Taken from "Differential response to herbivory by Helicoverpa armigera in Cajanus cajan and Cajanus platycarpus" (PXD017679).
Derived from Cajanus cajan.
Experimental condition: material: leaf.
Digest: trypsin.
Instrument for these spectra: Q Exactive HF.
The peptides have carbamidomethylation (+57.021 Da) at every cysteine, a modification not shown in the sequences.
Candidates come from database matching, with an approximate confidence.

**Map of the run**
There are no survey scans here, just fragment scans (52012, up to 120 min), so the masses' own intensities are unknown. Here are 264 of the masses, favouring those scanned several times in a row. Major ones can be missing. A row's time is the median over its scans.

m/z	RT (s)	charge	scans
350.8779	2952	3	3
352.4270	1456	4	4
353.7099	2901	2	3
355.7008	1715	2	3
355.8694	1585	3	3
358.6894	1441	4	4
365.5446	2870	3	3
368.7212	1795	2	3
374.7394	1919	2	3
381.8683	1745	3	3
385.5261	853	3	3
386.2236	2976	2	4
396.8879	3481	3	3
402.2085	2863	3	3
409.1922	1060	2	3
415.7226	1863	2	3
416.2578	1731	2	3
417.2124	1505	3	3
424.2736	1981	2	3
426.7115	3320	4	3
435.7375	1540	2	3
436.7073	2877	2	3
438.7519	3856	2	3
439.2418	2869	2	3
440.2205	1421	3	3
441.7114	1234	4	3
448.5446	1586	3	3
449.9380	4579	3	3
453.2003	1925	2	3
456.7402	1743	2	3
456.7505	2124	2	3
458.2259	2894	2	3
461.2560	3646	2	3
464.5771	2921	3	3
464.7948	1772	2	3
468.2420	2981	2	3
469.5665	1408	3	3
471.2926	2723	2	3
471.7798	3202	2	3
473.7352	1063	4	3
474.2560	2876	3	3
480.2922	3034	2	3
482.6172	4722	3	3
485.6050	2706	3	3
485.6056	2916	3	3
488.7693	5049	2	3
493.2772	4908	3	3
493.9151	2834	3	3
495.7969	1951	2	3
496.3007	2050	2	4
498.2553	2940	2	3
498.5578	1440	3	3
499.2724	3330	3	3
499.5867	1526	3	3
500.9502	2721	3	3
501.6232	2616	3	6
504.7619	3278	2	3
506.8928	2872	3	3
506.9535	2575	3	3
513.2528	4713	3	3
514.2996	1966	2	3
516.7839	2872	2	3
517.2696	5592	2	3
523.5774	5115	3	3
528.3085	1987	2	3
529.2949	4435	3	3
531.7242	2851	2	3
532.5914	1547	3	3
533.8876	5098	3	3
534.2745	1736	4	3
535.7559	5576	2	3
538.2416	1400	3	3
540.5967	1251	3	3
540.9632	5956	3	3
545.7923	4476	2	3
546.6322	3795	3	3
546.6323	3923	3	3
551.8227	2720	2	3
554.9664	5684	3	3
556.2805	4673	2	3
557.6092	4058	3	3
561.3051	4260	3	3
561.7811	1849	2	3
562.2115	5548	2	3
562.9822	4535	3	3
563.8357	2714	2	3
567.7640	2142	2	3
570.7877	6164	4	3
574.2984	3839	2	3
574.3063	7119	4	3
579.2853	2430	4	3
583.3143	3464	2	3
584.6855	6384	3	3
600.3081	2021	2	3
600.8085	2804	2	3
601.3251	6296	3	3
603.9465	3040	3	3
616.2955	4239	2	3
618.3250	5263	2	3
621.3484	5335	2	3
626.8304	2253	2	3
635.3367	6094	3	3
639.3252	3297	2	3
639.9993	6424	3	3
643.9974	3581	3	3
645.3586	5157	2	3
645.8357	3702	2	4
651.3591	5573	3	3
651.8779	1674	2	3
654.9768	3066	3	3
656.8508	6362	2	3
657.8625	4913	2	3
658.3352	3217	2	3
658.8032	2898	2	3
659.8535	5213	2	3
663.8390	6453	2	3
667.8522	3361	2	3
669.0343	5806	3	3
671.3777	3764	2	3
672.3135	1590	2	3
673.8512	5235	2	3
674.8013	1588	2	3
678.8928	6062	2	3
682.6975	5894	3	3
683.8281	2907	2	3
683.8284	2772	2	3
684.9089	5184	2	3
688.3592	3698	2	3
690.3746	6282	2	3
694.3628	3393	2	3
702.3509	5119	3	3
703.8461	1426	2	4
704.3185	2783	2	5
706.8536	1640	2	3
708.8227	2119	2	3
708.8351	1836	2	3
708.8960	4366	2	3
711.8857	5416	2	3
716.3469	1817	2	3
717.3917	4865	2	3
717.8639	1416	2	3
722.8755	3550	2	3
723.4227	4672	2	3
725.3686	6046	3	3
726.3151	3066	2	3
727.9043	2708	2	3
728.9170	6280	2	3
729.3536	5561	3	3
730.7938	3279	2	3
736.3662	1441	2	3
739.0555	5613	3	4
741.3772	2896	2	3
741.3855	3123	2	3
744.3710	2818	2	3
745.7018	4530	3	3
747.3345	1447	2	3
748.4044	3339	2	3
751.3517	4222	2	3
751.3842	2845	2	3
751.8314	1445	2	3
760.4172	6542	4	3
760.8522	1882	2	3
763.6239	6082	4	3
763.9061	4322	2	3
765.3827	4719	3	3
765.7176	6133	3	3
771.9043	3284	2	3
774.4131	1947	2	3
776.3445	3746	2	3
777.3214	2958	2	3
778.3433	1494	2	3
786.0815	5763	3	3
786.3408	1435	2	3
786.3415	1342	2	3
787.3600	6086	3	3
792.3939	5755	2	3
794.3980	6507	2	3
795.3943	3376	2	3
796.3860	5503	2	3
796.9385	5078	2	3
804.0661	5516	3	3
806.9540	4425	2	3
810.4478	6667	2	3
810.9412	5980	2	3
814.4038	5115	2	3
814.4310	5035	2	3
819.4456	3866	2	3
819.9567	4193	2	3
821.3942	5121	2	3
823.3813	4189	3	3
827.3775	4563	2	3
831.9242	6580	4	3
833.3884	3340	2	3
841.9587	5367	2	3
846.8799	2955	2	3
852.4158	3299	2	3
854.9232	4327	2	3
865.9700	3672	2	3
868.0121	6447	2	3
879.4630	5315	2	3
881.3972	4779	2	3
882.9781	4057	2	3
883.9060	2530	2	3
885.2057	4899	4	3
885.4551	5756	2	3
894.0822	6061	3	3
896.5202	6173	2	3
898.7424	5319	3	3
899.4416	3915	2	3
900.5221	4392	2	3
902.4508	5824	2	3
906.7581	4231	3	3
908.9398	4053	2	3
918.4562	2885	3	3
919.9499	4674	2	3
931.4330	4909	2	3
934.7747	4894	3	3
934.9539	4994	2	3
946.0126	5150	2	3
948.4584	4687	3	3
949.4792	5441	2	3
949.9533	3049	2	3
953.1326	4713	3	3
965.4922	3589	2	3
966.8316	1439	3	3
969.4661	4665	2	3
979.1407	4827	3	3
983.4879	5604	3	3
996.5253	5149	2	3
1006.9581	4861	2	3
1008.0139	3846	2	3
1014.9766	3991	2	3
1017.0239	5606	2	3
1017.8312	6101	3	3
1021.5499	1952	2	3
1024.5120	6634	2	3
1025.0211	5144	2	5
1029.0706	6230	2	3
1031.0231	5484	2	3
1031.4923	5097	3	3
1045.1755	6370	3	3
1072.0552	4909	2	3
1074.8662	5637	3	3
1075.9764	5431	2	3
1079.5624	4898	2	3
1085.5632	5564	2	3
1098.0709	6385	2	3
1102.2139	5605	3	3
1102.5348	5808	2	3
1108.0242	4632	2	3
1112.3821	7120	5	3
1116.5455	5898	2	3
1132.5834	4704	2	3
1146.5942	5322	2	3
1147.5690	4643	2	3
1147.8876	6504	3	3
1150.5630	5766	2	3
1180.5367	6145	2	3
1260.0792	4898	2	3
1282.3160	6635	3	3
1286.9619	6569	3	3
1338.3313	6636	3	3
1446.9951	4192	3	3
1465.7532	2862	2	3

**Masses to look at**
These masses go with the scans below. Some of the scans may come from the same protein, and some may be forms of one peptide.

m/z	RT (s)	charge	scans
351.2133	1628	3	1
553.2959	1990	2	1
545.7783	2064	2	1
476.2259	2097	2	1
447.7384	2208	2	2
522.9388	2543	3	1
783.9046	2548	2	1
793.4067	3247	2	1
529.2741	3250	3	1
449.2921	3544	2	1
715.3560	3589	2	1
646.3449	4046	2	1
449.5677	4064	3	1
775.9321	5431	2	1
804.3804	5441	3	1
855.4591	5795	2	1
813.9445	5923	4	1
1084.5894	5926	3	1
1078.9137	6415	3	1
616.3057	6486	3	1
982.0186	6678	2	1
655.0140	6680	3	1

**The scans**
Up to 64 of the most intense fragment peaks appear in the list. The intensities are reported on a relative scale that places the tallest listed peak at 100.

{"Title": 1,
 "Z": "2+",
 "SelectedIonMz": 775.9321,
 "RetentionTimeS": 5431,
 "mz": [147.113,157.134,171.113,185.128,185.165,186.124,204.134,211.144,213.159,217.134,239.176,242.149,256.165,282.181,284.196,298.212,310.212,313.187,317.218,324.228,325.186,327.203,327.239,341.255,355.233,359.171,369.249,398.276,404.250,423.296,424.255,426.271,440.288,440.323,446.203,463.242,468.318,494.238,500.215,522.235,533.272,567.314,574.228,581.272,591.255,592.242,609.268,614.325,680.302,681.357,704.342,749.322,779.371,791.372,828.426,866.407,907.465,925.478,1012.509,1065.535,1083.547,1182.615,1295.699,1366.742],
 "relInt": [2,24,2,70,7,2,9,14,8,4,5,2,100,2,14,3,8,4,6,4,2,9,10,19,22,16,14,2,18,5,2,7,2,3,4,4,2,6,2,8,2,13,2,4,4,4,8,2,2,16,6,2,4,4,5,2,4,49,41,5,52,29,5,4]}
Ranked matches:
#1 IAALVASPFNYSLGK, almost certain
Annotation:
mz,ion
256.165,b3
185.128,b2
1083.547,y10
925.478,y8
1012.509,y9
1182.615,y11
157.134,a2
355.233,internal-AALV
341.255,a4
404.250,y4
359.171,internal-PFN
681.357,y6
369.249,b4
284.196,internal-ALV
567.314,y5
204.134,y2
522.235,internal-PFNY
213.159,internal-LV
609.268,internal-PFNYS
185.165,internal-LV-CO
317.218,y3
828.426,y7
1295.699,y12
1065.535,y10-H2O
446.203,internal-SPFN
1366.742,y13
463.242,y8^2+
907.465,y8-H2O
440.323,a5
468.318,b5
186.124,y2-H2O
147.113,y1
533.272,y10-H2O^2+
171.113,internal-VA

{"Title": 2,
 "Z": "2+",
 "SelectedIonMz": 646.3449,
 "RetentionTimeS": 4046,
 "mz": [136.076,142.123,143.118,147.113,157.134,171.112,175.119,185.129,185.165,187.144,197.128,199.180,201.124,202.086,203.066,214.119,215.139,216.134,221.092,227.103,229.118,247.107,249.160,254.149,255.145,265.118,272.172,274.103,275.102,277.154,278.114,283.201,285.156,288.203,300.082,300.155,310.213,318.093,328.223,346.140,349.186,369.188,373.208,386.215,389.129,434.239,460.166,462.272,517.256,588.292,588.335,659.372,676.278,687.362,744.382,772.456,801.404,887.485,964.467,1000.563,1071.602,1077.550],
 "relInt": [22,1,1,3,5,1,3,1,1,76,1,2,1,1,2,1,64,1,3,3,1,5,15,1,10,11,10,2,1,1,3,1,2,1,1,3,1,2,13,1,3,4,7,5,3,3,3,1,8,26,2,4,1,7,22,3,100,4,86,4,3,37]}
Ranked matches:
#1 TLLYGGVAMNPR, almost certain
Annotation:
mz,ion
801.404,y8
964.467,y9
187.144,a2
215.139,b2
1077.550,y10
588.292,y5
136.076,imm Y
744.382,y7
249.160,internal-LY-CO
328.223,b3
272.172,y2
255.145,y2-NH3
517.256,y4
687.362,y6
386.215,y3
369.188,y3-NH3
175.119,y1
221.092,internal-YG
278.114,internal-YGG
285.156,internal-GGVA
277.154,internal-LY
143.118,internal-VA-CO
214.119,internal-GGV
197.128,b2-H2O
310.213,b3-H2O
171.112,internal-VA

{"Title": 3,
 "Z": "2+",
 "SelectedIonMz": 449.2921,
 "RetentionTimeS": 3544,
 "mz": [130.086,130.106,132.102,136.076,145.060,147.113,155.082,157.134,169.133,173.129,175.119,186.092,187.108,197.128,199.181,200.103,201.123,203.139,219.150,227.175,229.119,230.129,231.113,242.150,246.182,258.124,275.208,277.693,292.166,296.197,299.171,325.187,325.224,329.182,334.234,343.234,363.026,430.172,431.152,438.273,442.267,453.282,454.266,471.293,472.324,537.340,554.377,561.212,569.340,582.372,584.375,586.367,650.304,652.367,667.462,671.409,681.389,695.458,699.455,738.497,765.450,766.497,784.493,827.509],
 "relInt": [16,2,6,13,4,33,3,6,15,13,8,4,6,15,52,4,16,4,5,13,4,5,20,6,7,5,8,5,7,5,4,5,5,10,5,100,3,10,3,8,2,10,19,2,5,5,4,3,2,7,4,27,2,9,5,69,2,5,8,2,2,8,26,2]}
Ranked matches:
#1 ILSLQPVK, almost certain
Annotation:
mz,ion
343.234,y3
671.409,y6
199.181,a2
147.113,y1
784.493,y7
454.266,y4-NH3
130.086,y1-NH3
201.123,internal-LS
169.133,internal-PV-CO
197.128,internal-PV
173.129,internal-LS-CO
227.175,b2
453.282,y4-H2O
329.182,internal-SLQ
438.273,internal-LQPV
246.182,y2
242.150,internal-LQ
296.197,b3-H2O
325.224,y3-H2O
325.187,internal-QPV
537.340,b5-H2O
584.375,y5
442.267,internal-LSLQ
471.293,y4

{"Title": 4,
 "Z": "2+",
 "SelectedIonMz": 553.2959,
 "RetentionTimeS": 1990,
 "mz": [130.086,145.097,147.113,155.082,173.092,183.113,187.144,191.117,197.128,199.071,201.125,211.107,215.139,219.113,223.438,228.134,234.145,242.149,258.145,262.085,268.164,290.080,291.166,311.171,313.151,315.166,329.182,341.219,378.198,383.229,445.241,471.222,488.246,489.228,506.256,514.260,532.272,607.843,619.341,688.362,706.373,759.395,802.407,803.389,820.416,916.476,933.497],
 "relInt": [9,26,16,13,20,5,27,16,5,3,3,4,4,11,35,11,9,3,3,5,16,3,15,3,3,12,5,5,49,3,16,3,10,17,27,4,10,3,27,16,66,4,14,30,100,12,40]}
Ranked matches:
#1 ATLNSLQSGSK, almost certain
Annotation:
mz,ion
820.416,y8
706.373,y7
378.198,y4
933.497,y9
803.389,y8-NH3
506.256,y5
619.341,y6
187.144,internal-TL-CO
145.097,a2
173.092,b2
489.228,y5-NH3
268.164,b3-H2O
688.362,y7-H2O
147.113,y1
291.166,y3
802.407,y8-H2O
155.082,b2-H2O
315.166,internal-LNS
916.476,y9-NH3
228.134,internal-LN
488.246,y5-H2O
234.145,y2
130.086,y1-NH3
183.113,internal-SL-H2O
197.128,internal-TL-H2O
329.182,internal-TLN
215.139,internal-TL
242.149,internal-LQ
201.125,internal-SL
311.171,internal-TLN-H2O

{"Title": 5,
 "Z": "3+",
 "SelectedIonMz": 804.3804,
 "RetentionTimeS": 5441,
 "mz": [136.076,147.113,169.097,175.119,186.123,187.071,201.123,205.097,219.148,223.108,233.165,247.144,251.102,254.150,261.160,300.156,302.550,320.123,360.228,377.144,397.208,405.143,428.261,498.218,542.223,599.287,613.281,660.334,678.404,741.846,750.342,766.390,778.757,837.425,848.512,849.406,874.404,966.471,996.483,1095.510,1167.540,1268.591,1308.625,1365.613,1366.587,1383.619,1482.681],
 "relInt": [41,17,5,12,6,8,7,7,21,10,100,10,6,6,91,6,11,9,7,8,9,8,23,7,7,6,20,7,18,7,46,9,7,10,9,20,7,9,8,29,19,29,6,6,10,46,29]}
Ranked matches:
#1 LFVFGDSYVDTGNFVHSESYK, almost certain
Annotation:
mz,ion
233.165,a2
261.160,b2
1383.619,y12
750.342,y6
136.076,imm Y
1482.681,y13
1268.591,y11
219.148,internal-FV-CO
613.281,y5
849.406,y7
1167.540,y10
147.113,y1
223.108,internal-SY-CO
247.144,internal-FV
1366.587,y12-NH3
320.123,internal-FGD
397.208,y3
996.483,y8
205.097,internal-FG
360.228,b3
741.846,y13^2+
1365.613,y12-H2O
251.102,internal-SY
Looks chimeric with: EGINVEEAFQCIAK (2+, m/z 804.39): b2 187.071, b3 300.156, y6 766.390, y7 837.425, y8 966.471, y9 1095.510, y11 1308.625

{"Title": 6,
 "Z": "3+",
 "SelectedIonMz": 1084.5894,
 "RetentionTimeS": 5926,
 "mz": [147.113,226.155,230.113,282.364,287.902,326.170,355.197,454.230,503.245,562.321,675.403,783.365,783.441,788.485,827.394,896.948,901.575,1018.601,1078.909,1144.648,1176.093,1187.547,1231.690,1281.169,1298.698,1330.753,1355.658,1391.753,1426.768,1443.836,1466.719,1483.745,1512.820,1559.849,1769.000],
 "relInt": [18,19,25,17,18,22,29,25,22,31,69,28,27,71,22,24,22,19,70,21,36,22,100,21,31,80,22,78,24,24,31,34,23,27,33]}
Ranked matches:
#1 QTGLASVGSDRDAPKPLDIVSNEIILSSLQK, highly likely
Annotation:
mz,ion
1231.690,y11
1330.753,y12
788.485,y7
1078.909,p-NH3^3+
675.403,y6
1176.093,b23^2+
1483.745,b15
1769.000,y16
562.321,y5
1466.719,b15-NH3
454.230,b5-NH3
230.113,b2
1426.768,y27^2+
1443.836,y13
326.170,internal-PLD
1355.658,b14
901.575,y8
1144.648,y10
226.155,internal-PK
147.113,y1

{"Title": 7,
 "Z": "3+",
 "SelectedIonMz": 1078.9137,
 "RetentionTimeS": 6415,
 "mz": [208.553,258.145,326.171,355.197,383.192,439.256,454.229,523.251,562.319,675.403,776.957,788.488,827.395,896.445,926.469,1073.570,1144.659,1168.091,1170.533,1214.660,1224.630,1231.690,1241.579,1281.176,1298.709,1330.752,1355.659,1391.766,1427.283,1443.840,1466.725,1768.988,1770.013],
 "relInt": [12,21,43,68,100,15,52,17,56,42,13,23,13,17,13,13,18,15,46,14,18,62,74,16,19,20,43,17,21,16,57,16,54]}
Compared with scan 6, the neutral mass is about 17.03 Da lighter. The peaks in common include that scan's y5, y6, y7, y10, y11, y12, y13 and y16. Moved by the same mass: scan 6's b15 to 1466.725.
Ranked matches:
#1 [Gln->pyro-Glu]-QTGLASVGSDRDAPKPLDIVSNEIILSSLQK, highly likely
Annotation:
mz,ion
383.192,b4
1241.579,b13
355.197,a4
1231.690,y11
1466.725,b15
562.319,y5
454.229,b5
1170.533,b12
326.171,internal-PLD
675.403,y6
788.488,y7
258.145,y2-NH3
1330.752,y12
1144.659,y10
896.445,b18^2+
523.251,b6-H2O
1443.840,y13
1768.988,y16
439.256,internal-PLDI
1214.660,y11-NH3

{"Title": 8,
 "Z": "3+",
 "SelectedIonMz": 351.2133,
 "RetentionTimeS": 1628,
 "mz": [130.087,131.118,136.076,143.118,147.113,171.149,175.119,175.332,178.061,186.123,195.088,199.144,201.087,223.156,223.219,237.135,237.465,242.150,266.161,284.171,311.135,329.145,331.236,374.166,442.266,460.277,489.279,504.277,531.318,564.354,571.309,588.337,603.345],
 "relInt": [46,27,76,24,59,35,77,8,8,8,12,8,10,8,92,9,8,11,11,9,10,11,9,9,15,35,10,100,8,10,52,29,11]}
Ranked matches: not identified

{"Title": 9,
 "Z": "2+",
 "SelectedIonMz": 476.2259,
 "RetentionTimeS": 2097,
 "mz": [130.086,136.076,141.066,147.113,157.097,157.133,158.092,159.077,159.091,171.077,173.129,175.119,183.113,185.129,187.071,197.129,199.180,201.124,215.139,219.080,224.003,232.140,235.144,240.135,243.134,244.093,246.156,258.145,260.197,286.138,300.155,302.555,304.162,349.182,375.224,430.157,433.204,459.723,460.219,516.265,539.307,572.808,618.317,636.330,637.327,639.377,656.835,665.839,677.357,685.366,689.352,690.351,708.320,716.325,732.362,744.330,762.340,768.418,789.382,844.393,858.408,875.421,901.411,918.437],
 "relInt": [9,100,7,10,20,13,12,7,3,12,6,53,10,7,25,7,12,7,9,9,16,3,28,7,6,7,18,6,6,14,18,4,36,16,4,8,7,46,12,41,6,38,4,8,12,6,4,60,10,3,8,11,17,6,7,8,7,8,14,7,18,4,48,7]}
Ranked matches: unassigned

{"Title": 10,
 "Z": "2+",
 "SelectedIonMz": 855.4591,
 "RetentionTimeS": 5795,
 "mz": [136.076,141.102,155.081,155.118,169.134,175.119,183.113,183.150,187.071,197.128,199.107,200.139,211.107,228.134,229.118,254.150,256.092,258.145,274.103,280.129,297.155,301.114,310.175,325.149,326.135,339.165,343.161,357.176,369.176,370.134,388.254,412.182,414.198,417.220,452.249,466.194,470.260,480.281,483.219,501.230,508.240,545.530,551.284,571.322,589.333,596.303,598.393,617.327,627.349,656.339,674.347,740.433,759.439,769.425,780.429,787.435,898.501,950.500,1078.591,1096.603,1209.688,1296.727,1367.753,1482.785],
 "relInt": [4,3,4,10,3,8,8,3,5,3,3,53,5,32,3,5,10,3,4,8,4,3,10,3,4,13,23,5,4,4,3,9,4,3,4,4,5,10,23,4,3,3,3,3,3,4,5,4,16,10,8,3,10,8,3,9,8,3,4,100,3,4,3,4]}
Ranked matches:
#1 NIDASIPTGTIFGIYK, almost certain
Annotation:
mz,ion
1096.603,y10
200.139,a2
228.134,b2
483.219,b5-H2O
343.161,b3
627.349,y5
310.175,y2
480.281,y4
256.092,internal-DAS-H2O
898.501,y8
470.260,internal-PTGTI
211.107,b2-NH3
357.176,internal-PTGT
187.071,internal-DA
596.303,b6-H2O
136.076,imm Y
274.103,internal-DAS
1296.727,y12
414.198,b4
326.135,b3-NH3
501.230,b5
1078.591,y10-H2O
1482.785,y14
617.327,internal-PTGTIF
740.433,y6
1209.688,y11
229.118,internal-ID
1367.753,y13
199.107,internal-PT
325.149,b3-H2O

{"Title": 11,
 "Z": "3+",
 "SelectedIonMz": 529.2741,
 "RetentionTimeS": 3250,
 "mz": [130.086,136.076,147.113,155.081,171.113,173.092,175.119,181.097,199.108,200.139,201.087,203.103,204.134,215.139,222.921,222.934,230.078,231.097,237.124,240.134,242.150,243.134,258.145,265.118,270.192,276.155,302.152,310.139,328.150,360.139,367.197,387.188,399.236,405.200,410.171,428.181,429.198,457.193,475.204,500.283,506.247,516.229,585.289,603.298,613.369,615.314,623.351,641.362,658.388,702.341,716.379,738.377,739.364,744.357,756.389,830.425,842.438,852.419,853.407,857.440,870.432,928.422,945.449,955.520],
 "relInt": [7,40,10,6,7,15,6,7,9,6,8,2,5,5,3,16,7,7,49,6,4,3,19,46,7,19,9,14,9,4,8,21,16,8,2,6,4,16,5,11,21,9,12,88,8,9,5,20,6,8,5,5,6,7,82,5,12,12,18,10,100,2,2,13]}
Ranked matches:
#1 RLEELDNLPTEEK, almost certain
Annotation:
mz,ion
870.432,b7
603.298,y5
756.389,b6
506.247,y4
387.188,y3-H2O
641.362,b5
276.155,y2
258.145,y2-H2O
853.407,b7-NH3
399.236,b3
457.193,internal-PTEE
310.139,internal-PTE-H2O
842.438,a7
852.419,b7-H2O
585.289,y5-H2O
147.113,y1
302.152,y5^2+
328.150,internal-PTE
199.108,internal-PT
613.369,a5
405.200,y3
230.078,internal-DN
181.097,internal-PT-H2O
231.097,internal-TE
270.192,b2
171.113,internal-PT-CO
130.086,y1-NH3
739.364,b6-NH3
215.139,internal-LE-CO
738.377,b6-H2O
716.379,y6
623.351,b5-H2O
830.425,y7
360.139,internal-TEE
243.134,internal-LE
203.103,y3^2+
945.449,y8
928.422,y8-NH3

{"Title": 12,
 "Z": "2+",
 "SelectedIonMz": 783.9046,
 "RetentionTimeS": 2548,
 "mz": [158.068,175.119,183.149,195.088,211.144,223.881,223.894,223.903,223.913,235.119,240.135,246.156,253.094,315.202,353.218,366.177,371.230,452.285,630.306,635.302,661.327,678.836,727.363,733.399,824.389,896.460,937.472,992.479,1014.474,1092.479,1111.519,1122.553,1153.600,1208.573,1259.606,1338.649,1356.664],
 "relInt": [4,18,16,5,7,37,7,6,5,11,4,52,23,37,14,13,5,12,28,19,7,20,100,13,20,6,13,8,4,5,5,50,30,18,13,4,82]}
Ranked matches:
#1 IPPHGQIYSVNDAR, almost certain
Annotation:
mz,ion
727.363,y13^2+
1356.664,y12
246.156,y2
1122.553,y10
630.306,y11^2+
678.836,y12^2+
824.389,y7
175.119,y1
183.149,a2
1259.606,y11
937.472,y8
235.119,internal-PH
661.327,y6
211.144,b2
195.088,internal-HG
1338.649,y12-H2O

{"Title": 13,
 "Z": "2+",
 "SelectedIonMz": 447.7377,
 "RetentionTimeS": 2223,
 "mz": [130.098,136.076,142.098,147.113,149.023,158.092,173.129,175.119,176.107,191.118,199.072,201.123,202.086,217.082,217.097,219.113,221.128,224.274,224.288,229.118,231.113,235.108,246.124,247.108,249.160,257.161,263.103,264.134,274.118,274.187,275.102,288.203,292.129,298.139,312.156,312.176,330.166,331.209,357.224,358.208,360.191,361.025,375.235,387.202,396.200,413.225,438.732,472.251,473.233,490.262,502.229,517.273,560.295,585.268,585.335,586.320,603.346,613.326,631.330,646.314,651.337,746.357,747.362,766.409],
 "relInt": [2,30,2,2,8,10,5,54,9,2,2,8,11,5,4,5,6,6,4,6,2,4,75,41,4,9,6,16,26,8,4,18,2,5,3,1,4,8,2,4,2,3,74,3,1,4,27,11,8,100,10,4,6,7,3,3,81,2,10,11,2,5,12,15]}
Ranked matches:
#1 QYIDTVR, almost certain
Annotation:
mz,ion
490.262,y4
603.346,y5
375.235,y3
175.119,y1
136.076,imm Y
438.732,p-H2O^2+
274.118,b2-H2O
264.134,a2
766.409,y6
472.251,y4-H2O
158.092,y1-NH3
502.229,b4-H2O
257.161,y2-NH3
274.187,y2
201.123,internal-TV
473.233,y4-NH3
229.118,internal-ID
173.129,internal-TV-CO
217.082,internal-DT
275.102,b2-NH3
358.208,y3-NH3
330.166,internal-IDT
585.335,y5-H2O
586.320,y5-NH3
387.202,b3-H2O
312.156,internal-IDT-H2O
292.129,b2
357.224,y3-H2O
199.072,internal-DT-H2O

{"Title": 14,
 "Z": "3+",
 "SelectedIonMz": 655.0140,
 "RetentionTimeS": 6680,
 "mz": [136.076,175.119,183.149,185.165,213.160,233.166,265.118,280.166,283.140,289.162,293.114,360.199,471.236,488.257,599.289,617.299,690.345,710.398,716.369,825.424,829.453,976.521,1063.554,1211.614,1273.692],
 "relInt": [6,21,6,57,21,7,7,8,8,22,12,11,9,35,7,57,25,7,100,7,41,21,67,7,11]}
Ranked matches:
#1 LVYEANPLSFIVEQAGGR, almost certain
Annotation:
mz,ion
716.369,y7
1063.554,y10
617.299,y6
185.165,a2
829.453,y8
488.257,y5
690.345,b6
289.162,y3
213.160,b2
175.119,y1
976.521,y9
293.114,internal-YE
360.199,y4
1273.692,y12
471.236,y5-NH3
283.140,internal-ANP
599.289,y6-H2O
265.118,internal-YE-CO
136.076,imm Y

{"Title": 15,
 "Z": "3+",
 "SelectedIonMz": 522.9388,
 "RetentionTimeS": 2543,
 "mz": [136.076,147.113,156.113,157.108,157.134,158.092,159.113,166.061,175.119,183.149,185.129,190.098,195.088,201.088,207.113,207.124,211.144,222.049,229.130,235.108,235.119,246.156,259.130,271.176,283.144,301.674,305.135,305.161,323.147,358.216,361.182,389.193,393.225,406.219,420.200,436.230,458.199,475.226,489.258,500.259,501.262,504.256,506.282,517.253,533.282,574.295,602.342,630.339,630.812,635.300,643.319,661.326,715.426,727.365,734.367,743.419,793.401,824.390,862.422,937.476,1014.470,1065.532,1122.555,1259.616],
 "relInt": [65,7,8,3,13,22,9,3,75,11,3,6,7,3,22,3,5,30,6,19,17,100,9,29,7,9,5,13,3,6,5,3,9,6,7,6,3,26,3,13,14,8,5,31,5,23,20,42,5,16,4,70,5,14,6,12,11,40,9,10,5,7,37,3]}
The same neutral mass as scan 12, at another charge and at about the same time. Shared peaks include scan 12's y1, y2, y6, y7, y8, y10, y11 and y13^2+.
Ranked matches:
#1 IPPHGQIYSVNDAR, almost certain
Annotation:
mz,ion
246.156,y2
175.119,y1
661.326,y6
136.076,imm Y
630.339,b6
824.390,y7
1122.555,y10
517.253,internal-PPHGQ
475.226,y4
574.295,y5
158.092,y1-NH3
602.342,a6
235.119,internal-PH
727.365,y13^2+
743.419,b7
183.149,a2
937.476,y8
195.088,internal-HG
420.200,internal-PHGQ
1065.532,y9
229.130,y2-NH3
436.230,internal-HGQI
361.182,y3
715.426,a7
211.144,b2
533.282,internal-PHGQI
643.319,y6-H2O
207.124,internal-PH-CO
323.147,internal-HGQ
458.199,y4-NH3
389.193,internal-PPHG
1259.616,y11
157.108,y1-H2O

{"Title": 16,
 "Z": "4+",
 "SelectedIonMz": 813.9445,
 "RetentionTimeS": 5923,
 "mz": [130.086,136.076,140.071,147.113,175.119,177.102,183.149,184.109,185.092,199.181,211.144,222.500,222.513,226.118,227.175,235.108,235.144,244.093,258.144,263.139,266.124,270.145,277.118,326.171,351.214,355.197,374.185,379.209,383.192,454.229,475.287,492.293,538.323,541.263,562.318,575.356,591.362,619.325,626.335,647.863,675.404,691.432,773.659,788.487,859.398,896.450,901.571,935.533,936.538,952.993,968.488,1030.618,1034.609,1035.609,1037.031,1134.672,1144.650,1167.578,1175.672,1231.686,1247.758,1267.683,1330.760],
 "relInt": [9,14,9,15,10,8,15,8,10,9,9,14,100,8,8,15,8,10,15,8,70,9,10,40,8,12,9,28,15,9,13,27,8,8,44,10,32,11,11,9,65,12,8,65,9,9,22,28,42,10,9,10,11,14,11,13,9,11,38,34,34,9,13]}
Ranked matches:
#1 QTGLASVGSDRDAPKPLDIVSNEIILSSLQK via the M+1 peak, highly likely
Annotation:
mz,ion
675.404,y6
788.487,y7
562.318,y5
326.171,internal-PLD
1231.686,y11
901.571,y8
258.144,y2-NH3
147.113,y1
383.192,b4-NH3
1330.760,y12
475.287,y4
1167.578,b23-NH3^2+
952.993,b19-NH3^2+
1030.618,y9
454.229,b5-NH3
1144.650,y10
130.086,y1-NH3
896.450,b18-NH3^2+
538.323,internal-PLDIV
541.263,b6-NH3

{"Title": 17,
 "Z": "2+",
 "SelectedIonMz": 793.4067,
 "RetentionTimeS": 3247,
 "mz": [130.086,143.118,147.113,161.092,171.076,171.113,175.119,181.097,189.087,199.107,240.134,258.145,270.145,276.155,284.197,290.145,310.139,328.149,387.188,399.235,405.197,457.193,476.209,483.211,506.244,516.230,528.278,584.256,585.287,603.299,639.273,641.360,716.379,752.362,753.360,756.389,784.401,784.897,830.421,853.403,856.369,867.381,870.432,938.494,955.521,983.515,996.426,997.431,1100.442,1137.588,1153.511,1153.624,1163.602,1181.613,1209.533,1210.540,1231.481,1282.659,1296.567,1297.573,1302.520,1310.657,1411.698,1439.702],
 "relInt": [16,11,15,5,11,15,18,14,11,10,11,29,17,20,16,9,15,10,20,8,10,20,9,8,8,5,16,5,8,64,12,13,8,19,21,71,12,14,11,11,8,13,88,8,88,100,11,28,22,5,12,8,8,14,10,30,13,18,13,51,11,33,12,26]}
The same neutral mass as scan 11, at another charge and at about the same time. The peaks in common include that scan's b7, y1, y2, y3, y4, y5, y6 and y7.
Ranked matches:
#1 RLEELDNLPTEEK, almost certain
Annotation:
mz,ion
983.515,b8
955.521,a8
870.432,b7
756.389,b6
603.299,y5
1310.657,b11
258.145,y2-H2O
1439.702,b12
276.155,y2
387.188,y3-H2O
457.193,internal-PTEE
1282.659,a11
130.086,y1-NH3
528.278,b4
171.113,internal-PT-CO
147.113,y1
310.139,internal-PTE-H2O
784.897,p-NH3^2+
1181.613,b10
181.097,internal-PT-H2O
641.360,b5
784.401,p-H2O^2+
1411.698,y12-H2O
830.421,y7
853.403,b7-NH3
405.197,y3
199.107,internal-PT
328.149,internal-PTE
585.287,y5-H2O
1163.602,b10-H2O
506.244,y4
1153.624,a10
716.379,y6
399.235,b3
Looks chimeric with: STVSGGVEDIYGEDR (2+, m/z 792.36): y1 175.119, b2 189.087, y2 290.145, y4 476.209, y5 639.273, y6 752.362, y7 867.381, y8 996.426, y11 1209.533, y12 1296.567

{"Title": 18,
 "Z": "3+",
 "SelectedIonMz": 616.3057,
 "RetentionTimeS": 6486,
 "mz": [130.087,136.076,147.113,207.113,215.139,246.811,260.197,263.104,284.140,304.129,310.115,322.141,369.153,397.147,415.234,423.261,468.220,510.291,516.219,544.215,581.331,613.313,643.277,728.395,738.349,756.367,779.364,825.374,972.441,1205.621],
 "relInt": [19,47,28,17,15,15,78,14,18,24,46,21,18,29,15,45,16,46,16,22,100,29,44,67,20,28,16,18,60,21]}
Ranked matches:
#1 FSDGHVLTDFFASYLK, almost certain
Annotation:
mz,ion
581.331,y5
260.197,y2
728.395,y6
972.441,b9
136.076,imm Y
310.115,internal-DGH
510.291,y4
423.261,y3
643.277,b6
397.147,internal-SDGH
147.113,y1
756.367,b7
544.215,b5
322.141,b6^2+
738.349,b7-H2O
130.087,y1-NH3
207.113,a2
516.219,a5
215.139,internal-LT
263.104,internal-DF

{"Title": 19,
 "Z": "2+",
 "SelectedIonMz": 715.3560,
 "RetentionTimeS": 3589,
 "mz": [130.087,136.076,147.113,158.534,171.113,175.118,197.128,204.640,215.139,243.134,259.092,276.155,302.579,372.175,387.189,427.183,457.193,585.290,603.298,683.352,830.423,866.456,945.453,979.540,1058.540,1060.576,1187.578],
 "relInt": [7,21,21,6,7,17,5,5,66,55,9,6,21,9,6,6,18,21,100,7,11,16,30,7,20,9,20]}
Relative to scan 17, this peptide measures about 156.10 Da lighter. The peaks in common include that scan's y1, y2, y5 and y7. Moved by the same mass: that scan's b3 to 243.134 (b2 here), b4 to 372.175 (b3 here).
Ranked matches:
#1 LEELDNLPTEEK, almost certain
Annotation:
mz,ion
603.298,y5
215.139,a2
243.134,b2
945.453,y8
585.290,y5-H2O
147.113,y1
1187.578,y10
1058.540,y9
457.193,internal-PTEE
830.423,y7
259.092,internal-EE
372.175,b3
130.087,y1-NH3
387.189,y3-H2O
276.155,y2

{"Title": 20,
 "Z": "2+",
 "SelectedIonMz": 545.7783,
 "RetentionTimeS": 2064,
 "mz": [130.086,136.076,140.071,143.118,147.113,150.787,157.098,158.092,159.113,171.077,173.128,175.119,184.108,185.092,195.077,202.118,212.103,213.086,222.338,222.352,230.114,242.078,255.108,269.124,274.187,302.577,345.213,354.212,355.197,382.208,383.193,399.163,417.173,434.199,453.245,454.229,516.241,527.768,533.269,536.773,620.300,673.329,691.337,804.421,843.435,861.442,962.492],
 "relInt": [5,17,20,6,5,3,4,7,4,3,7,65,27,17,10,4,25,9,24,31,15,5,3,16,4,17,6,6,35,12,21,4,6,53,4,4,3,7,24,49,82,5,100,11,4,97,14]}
Ranked matches:
#1 QTGLASVGSDR, almost certain
Annotation:
mz,ion
691.337,y7
861.442,y9
620.300,y6
175.119,y1
434.199,y4
536.773,p-H2O^2+
212.103,b2-H2O
533.269,y5
383.193,b4-NH3
269.124,b3-H2O
230.114,b2
962.492,y10
382.208,b4-H2O
804.421,y8
213.086,b2-NH3
158.092,y1-NH3
417.173,y4-NH3
673.329,y7-H2O
454.229,b5-NH3
843.435,y9-H2O
157.098,internal-VG
453.245,b5-H2O
202.118,a2
516.241,y5-NH3

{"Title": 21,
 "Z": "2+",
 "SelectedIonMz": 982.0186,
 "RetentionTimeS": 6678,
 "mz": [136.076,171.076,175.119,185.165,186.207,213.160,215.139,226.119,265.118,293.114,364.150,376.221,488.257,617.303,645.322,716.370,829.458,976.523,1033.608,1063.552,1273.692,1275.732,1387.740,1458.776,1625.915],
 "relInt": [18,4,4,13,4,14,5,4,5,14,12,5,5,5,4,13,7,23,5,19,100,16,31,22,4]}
The same neutral mass as scan 14, in a different charge state and at about the same time. The peaks in common include scan 14's y1, y5, y6, y7, y8, y9, y10 and y12.
Ranked matches:
#1 LVYEANPLSFIVEQAGGR, almost certain
Annotation:
mz,ion
1273.692,y12
1387.740,y13
976.523,y9
1458.776,y14
1063.552,y10
136.076,imm Y
293.114,internal-YE
213.160,b2
716.370,y7
185.165,a2
364.150,internal-YEA
829.458,y8
488.257,y5
265.118,internal-YE-CO
617.303,y6
376.221,b3
175.119,y1

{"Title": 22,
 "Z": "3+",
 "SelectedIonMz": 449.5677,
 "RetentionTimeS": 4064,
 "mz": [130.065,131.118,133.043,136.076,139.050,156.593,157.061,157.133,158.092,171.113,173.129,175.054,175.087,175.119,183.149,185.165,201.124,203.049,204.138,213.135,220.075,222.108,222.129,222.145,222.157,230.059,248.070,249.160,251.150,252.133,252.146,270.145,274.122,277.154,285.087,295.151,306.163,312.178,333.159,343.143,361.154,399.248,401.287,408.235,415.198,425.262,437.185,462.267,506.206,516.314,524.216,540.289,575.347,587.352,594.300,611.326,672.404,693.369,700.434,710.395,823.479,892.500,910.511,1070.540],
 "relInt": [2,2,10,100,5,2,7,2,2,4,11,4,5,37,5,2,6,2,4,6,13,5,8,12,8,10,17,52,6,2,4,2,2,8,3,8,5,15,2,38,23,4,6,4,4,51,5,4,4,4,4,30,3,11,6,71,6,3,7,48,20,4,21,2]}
Ranked matches:
#1 YICSLVADLHR, almost certain
Annotation:
mz,ion
136.076,imm Y
611.326,y5
249.160,a2
425.262,y3
710.395,y6
343.143,internal-ICS-H2O
175.119,y1
540.289,y4
361.154,internal-ICS
910.511,y8
823.479,y7
248.070,internal-CS
312.178,y2
220.075,internal-CS-CO
173.129,internal-SL-CO
230.059,internal-CS-H2O
133.043,imm C(cam)
277.154,b2
295.151,y2-NH3
201.124,internal-SL
251.150,internal-LH
594.300,y5-NH3
213.135,y3^2+
306.163,y5^2+
437.185,b3
506.206,b4-H2O
171.113,internal-VA
524.216,b4
408.235,y3-NH3
892.500,y8-H2O
693.369,y6-NH3
158.092,y1-NH3
1070.540,y9
156.593,y2^2+
274.122,internal-IC

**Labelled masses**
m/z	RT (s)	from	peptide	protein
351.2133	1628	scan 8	unlabelled	-
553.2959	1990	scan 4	ATLNSLQSGSK	fructose-bisphosphatase (A0A151T296)
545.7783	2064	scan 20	QTGLASVGSDR	fructose-bisphosphatase (A0A151T296)
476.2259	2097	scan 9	unlabelled	-
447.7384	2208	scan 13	QYIDTVR	fructose-bisphosphatase (A0A151T296)
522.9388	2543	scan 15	IPPHGQIYSVNDAR	fructose-bisphosphatase (A0A151T296)
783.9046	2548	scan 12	IPPHGQIYSVNDAR	fructose-bisphosphatase (A0A151T296)
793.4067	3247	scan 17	RLEELDNLPTEEK	fructose-bisphosphatase (A0A151T296)
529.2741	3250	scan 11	RLEELDNLPTEEK	fructose-bisphosphatase (A0A151T296)
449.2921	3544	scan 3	ILSLQPVK	fructose-bisphosphatase (A0A151T296)
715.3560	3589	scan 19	LEELDNLPTEEK	fructose-bisphosphatase (A0A151T296)
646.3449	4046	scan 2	TLLYGGVAMNPR	fructose-bisphosphatase (A0A151T296)
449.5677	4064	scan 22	YICSLVADLHR	fructose-bisphosphatase (A0A151T296)
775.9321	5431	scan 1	IAALVASPFNYSLGK	fructose-bisphosphatase (A0A151T296)
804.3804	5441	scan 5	LFVFGDSYVDTGNFVHSESYK	GDSL esterase/lipase At5g03610 family (A0A151SDU4)
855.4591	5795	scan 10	NIDASIPTGTIFGIYK	fructose-bisphosphatase (A0A151T296)
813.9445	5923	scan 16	QTGLASVGSDRDAPKPLDIVSNEIILSSLQK via the M+1 peak	fructose-bisphosphatase (A0A151T296)
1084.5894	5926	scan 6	QTGLASVGSDRDAPKPLDIVSNEIILSSLQK	fructose-bisphosphatase (A0A151T296)
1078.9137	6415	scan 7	[Gln->pyro-Glu]-QTGLASVGSDRDAPKPLDIVSNEIILSSLQK	fructose-bisphosphatase (A0A151T296)
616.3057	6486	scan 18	FSDGHVLTDFFASYLK	GDSL esterase/lipase At5g03610 family (A0A151SDU4)
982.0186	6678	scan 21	LVYEANPLSFIVEQAGGR	fructose-bisphosphatase (A0A151T296)
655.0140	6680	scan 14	LVYEANPLSFIVEQAGGR	fructose-bisphosphatase (A0A151T296)

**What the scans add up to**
- Scans 1, 2, 3, 4, 6, 7, 10, 11, 12, 13, 14, 15, 16, 17, 19, 20, 21 and 22: 13 peptides of fructose-bisphosphatase (KK1_023618, A0A151T296). These scans cover residues 99-144, 180-219, 263-276, 286-292, 306-328, 333-350 and 358-365 of its 399 residues.
- Scans 5 and 18: 2 peptides of GDSL esterase/lipase At5g03610 family (KK1_025002, A0A151SDU4). These scans cover residues 39-59 and 74-89 of its 345 residues.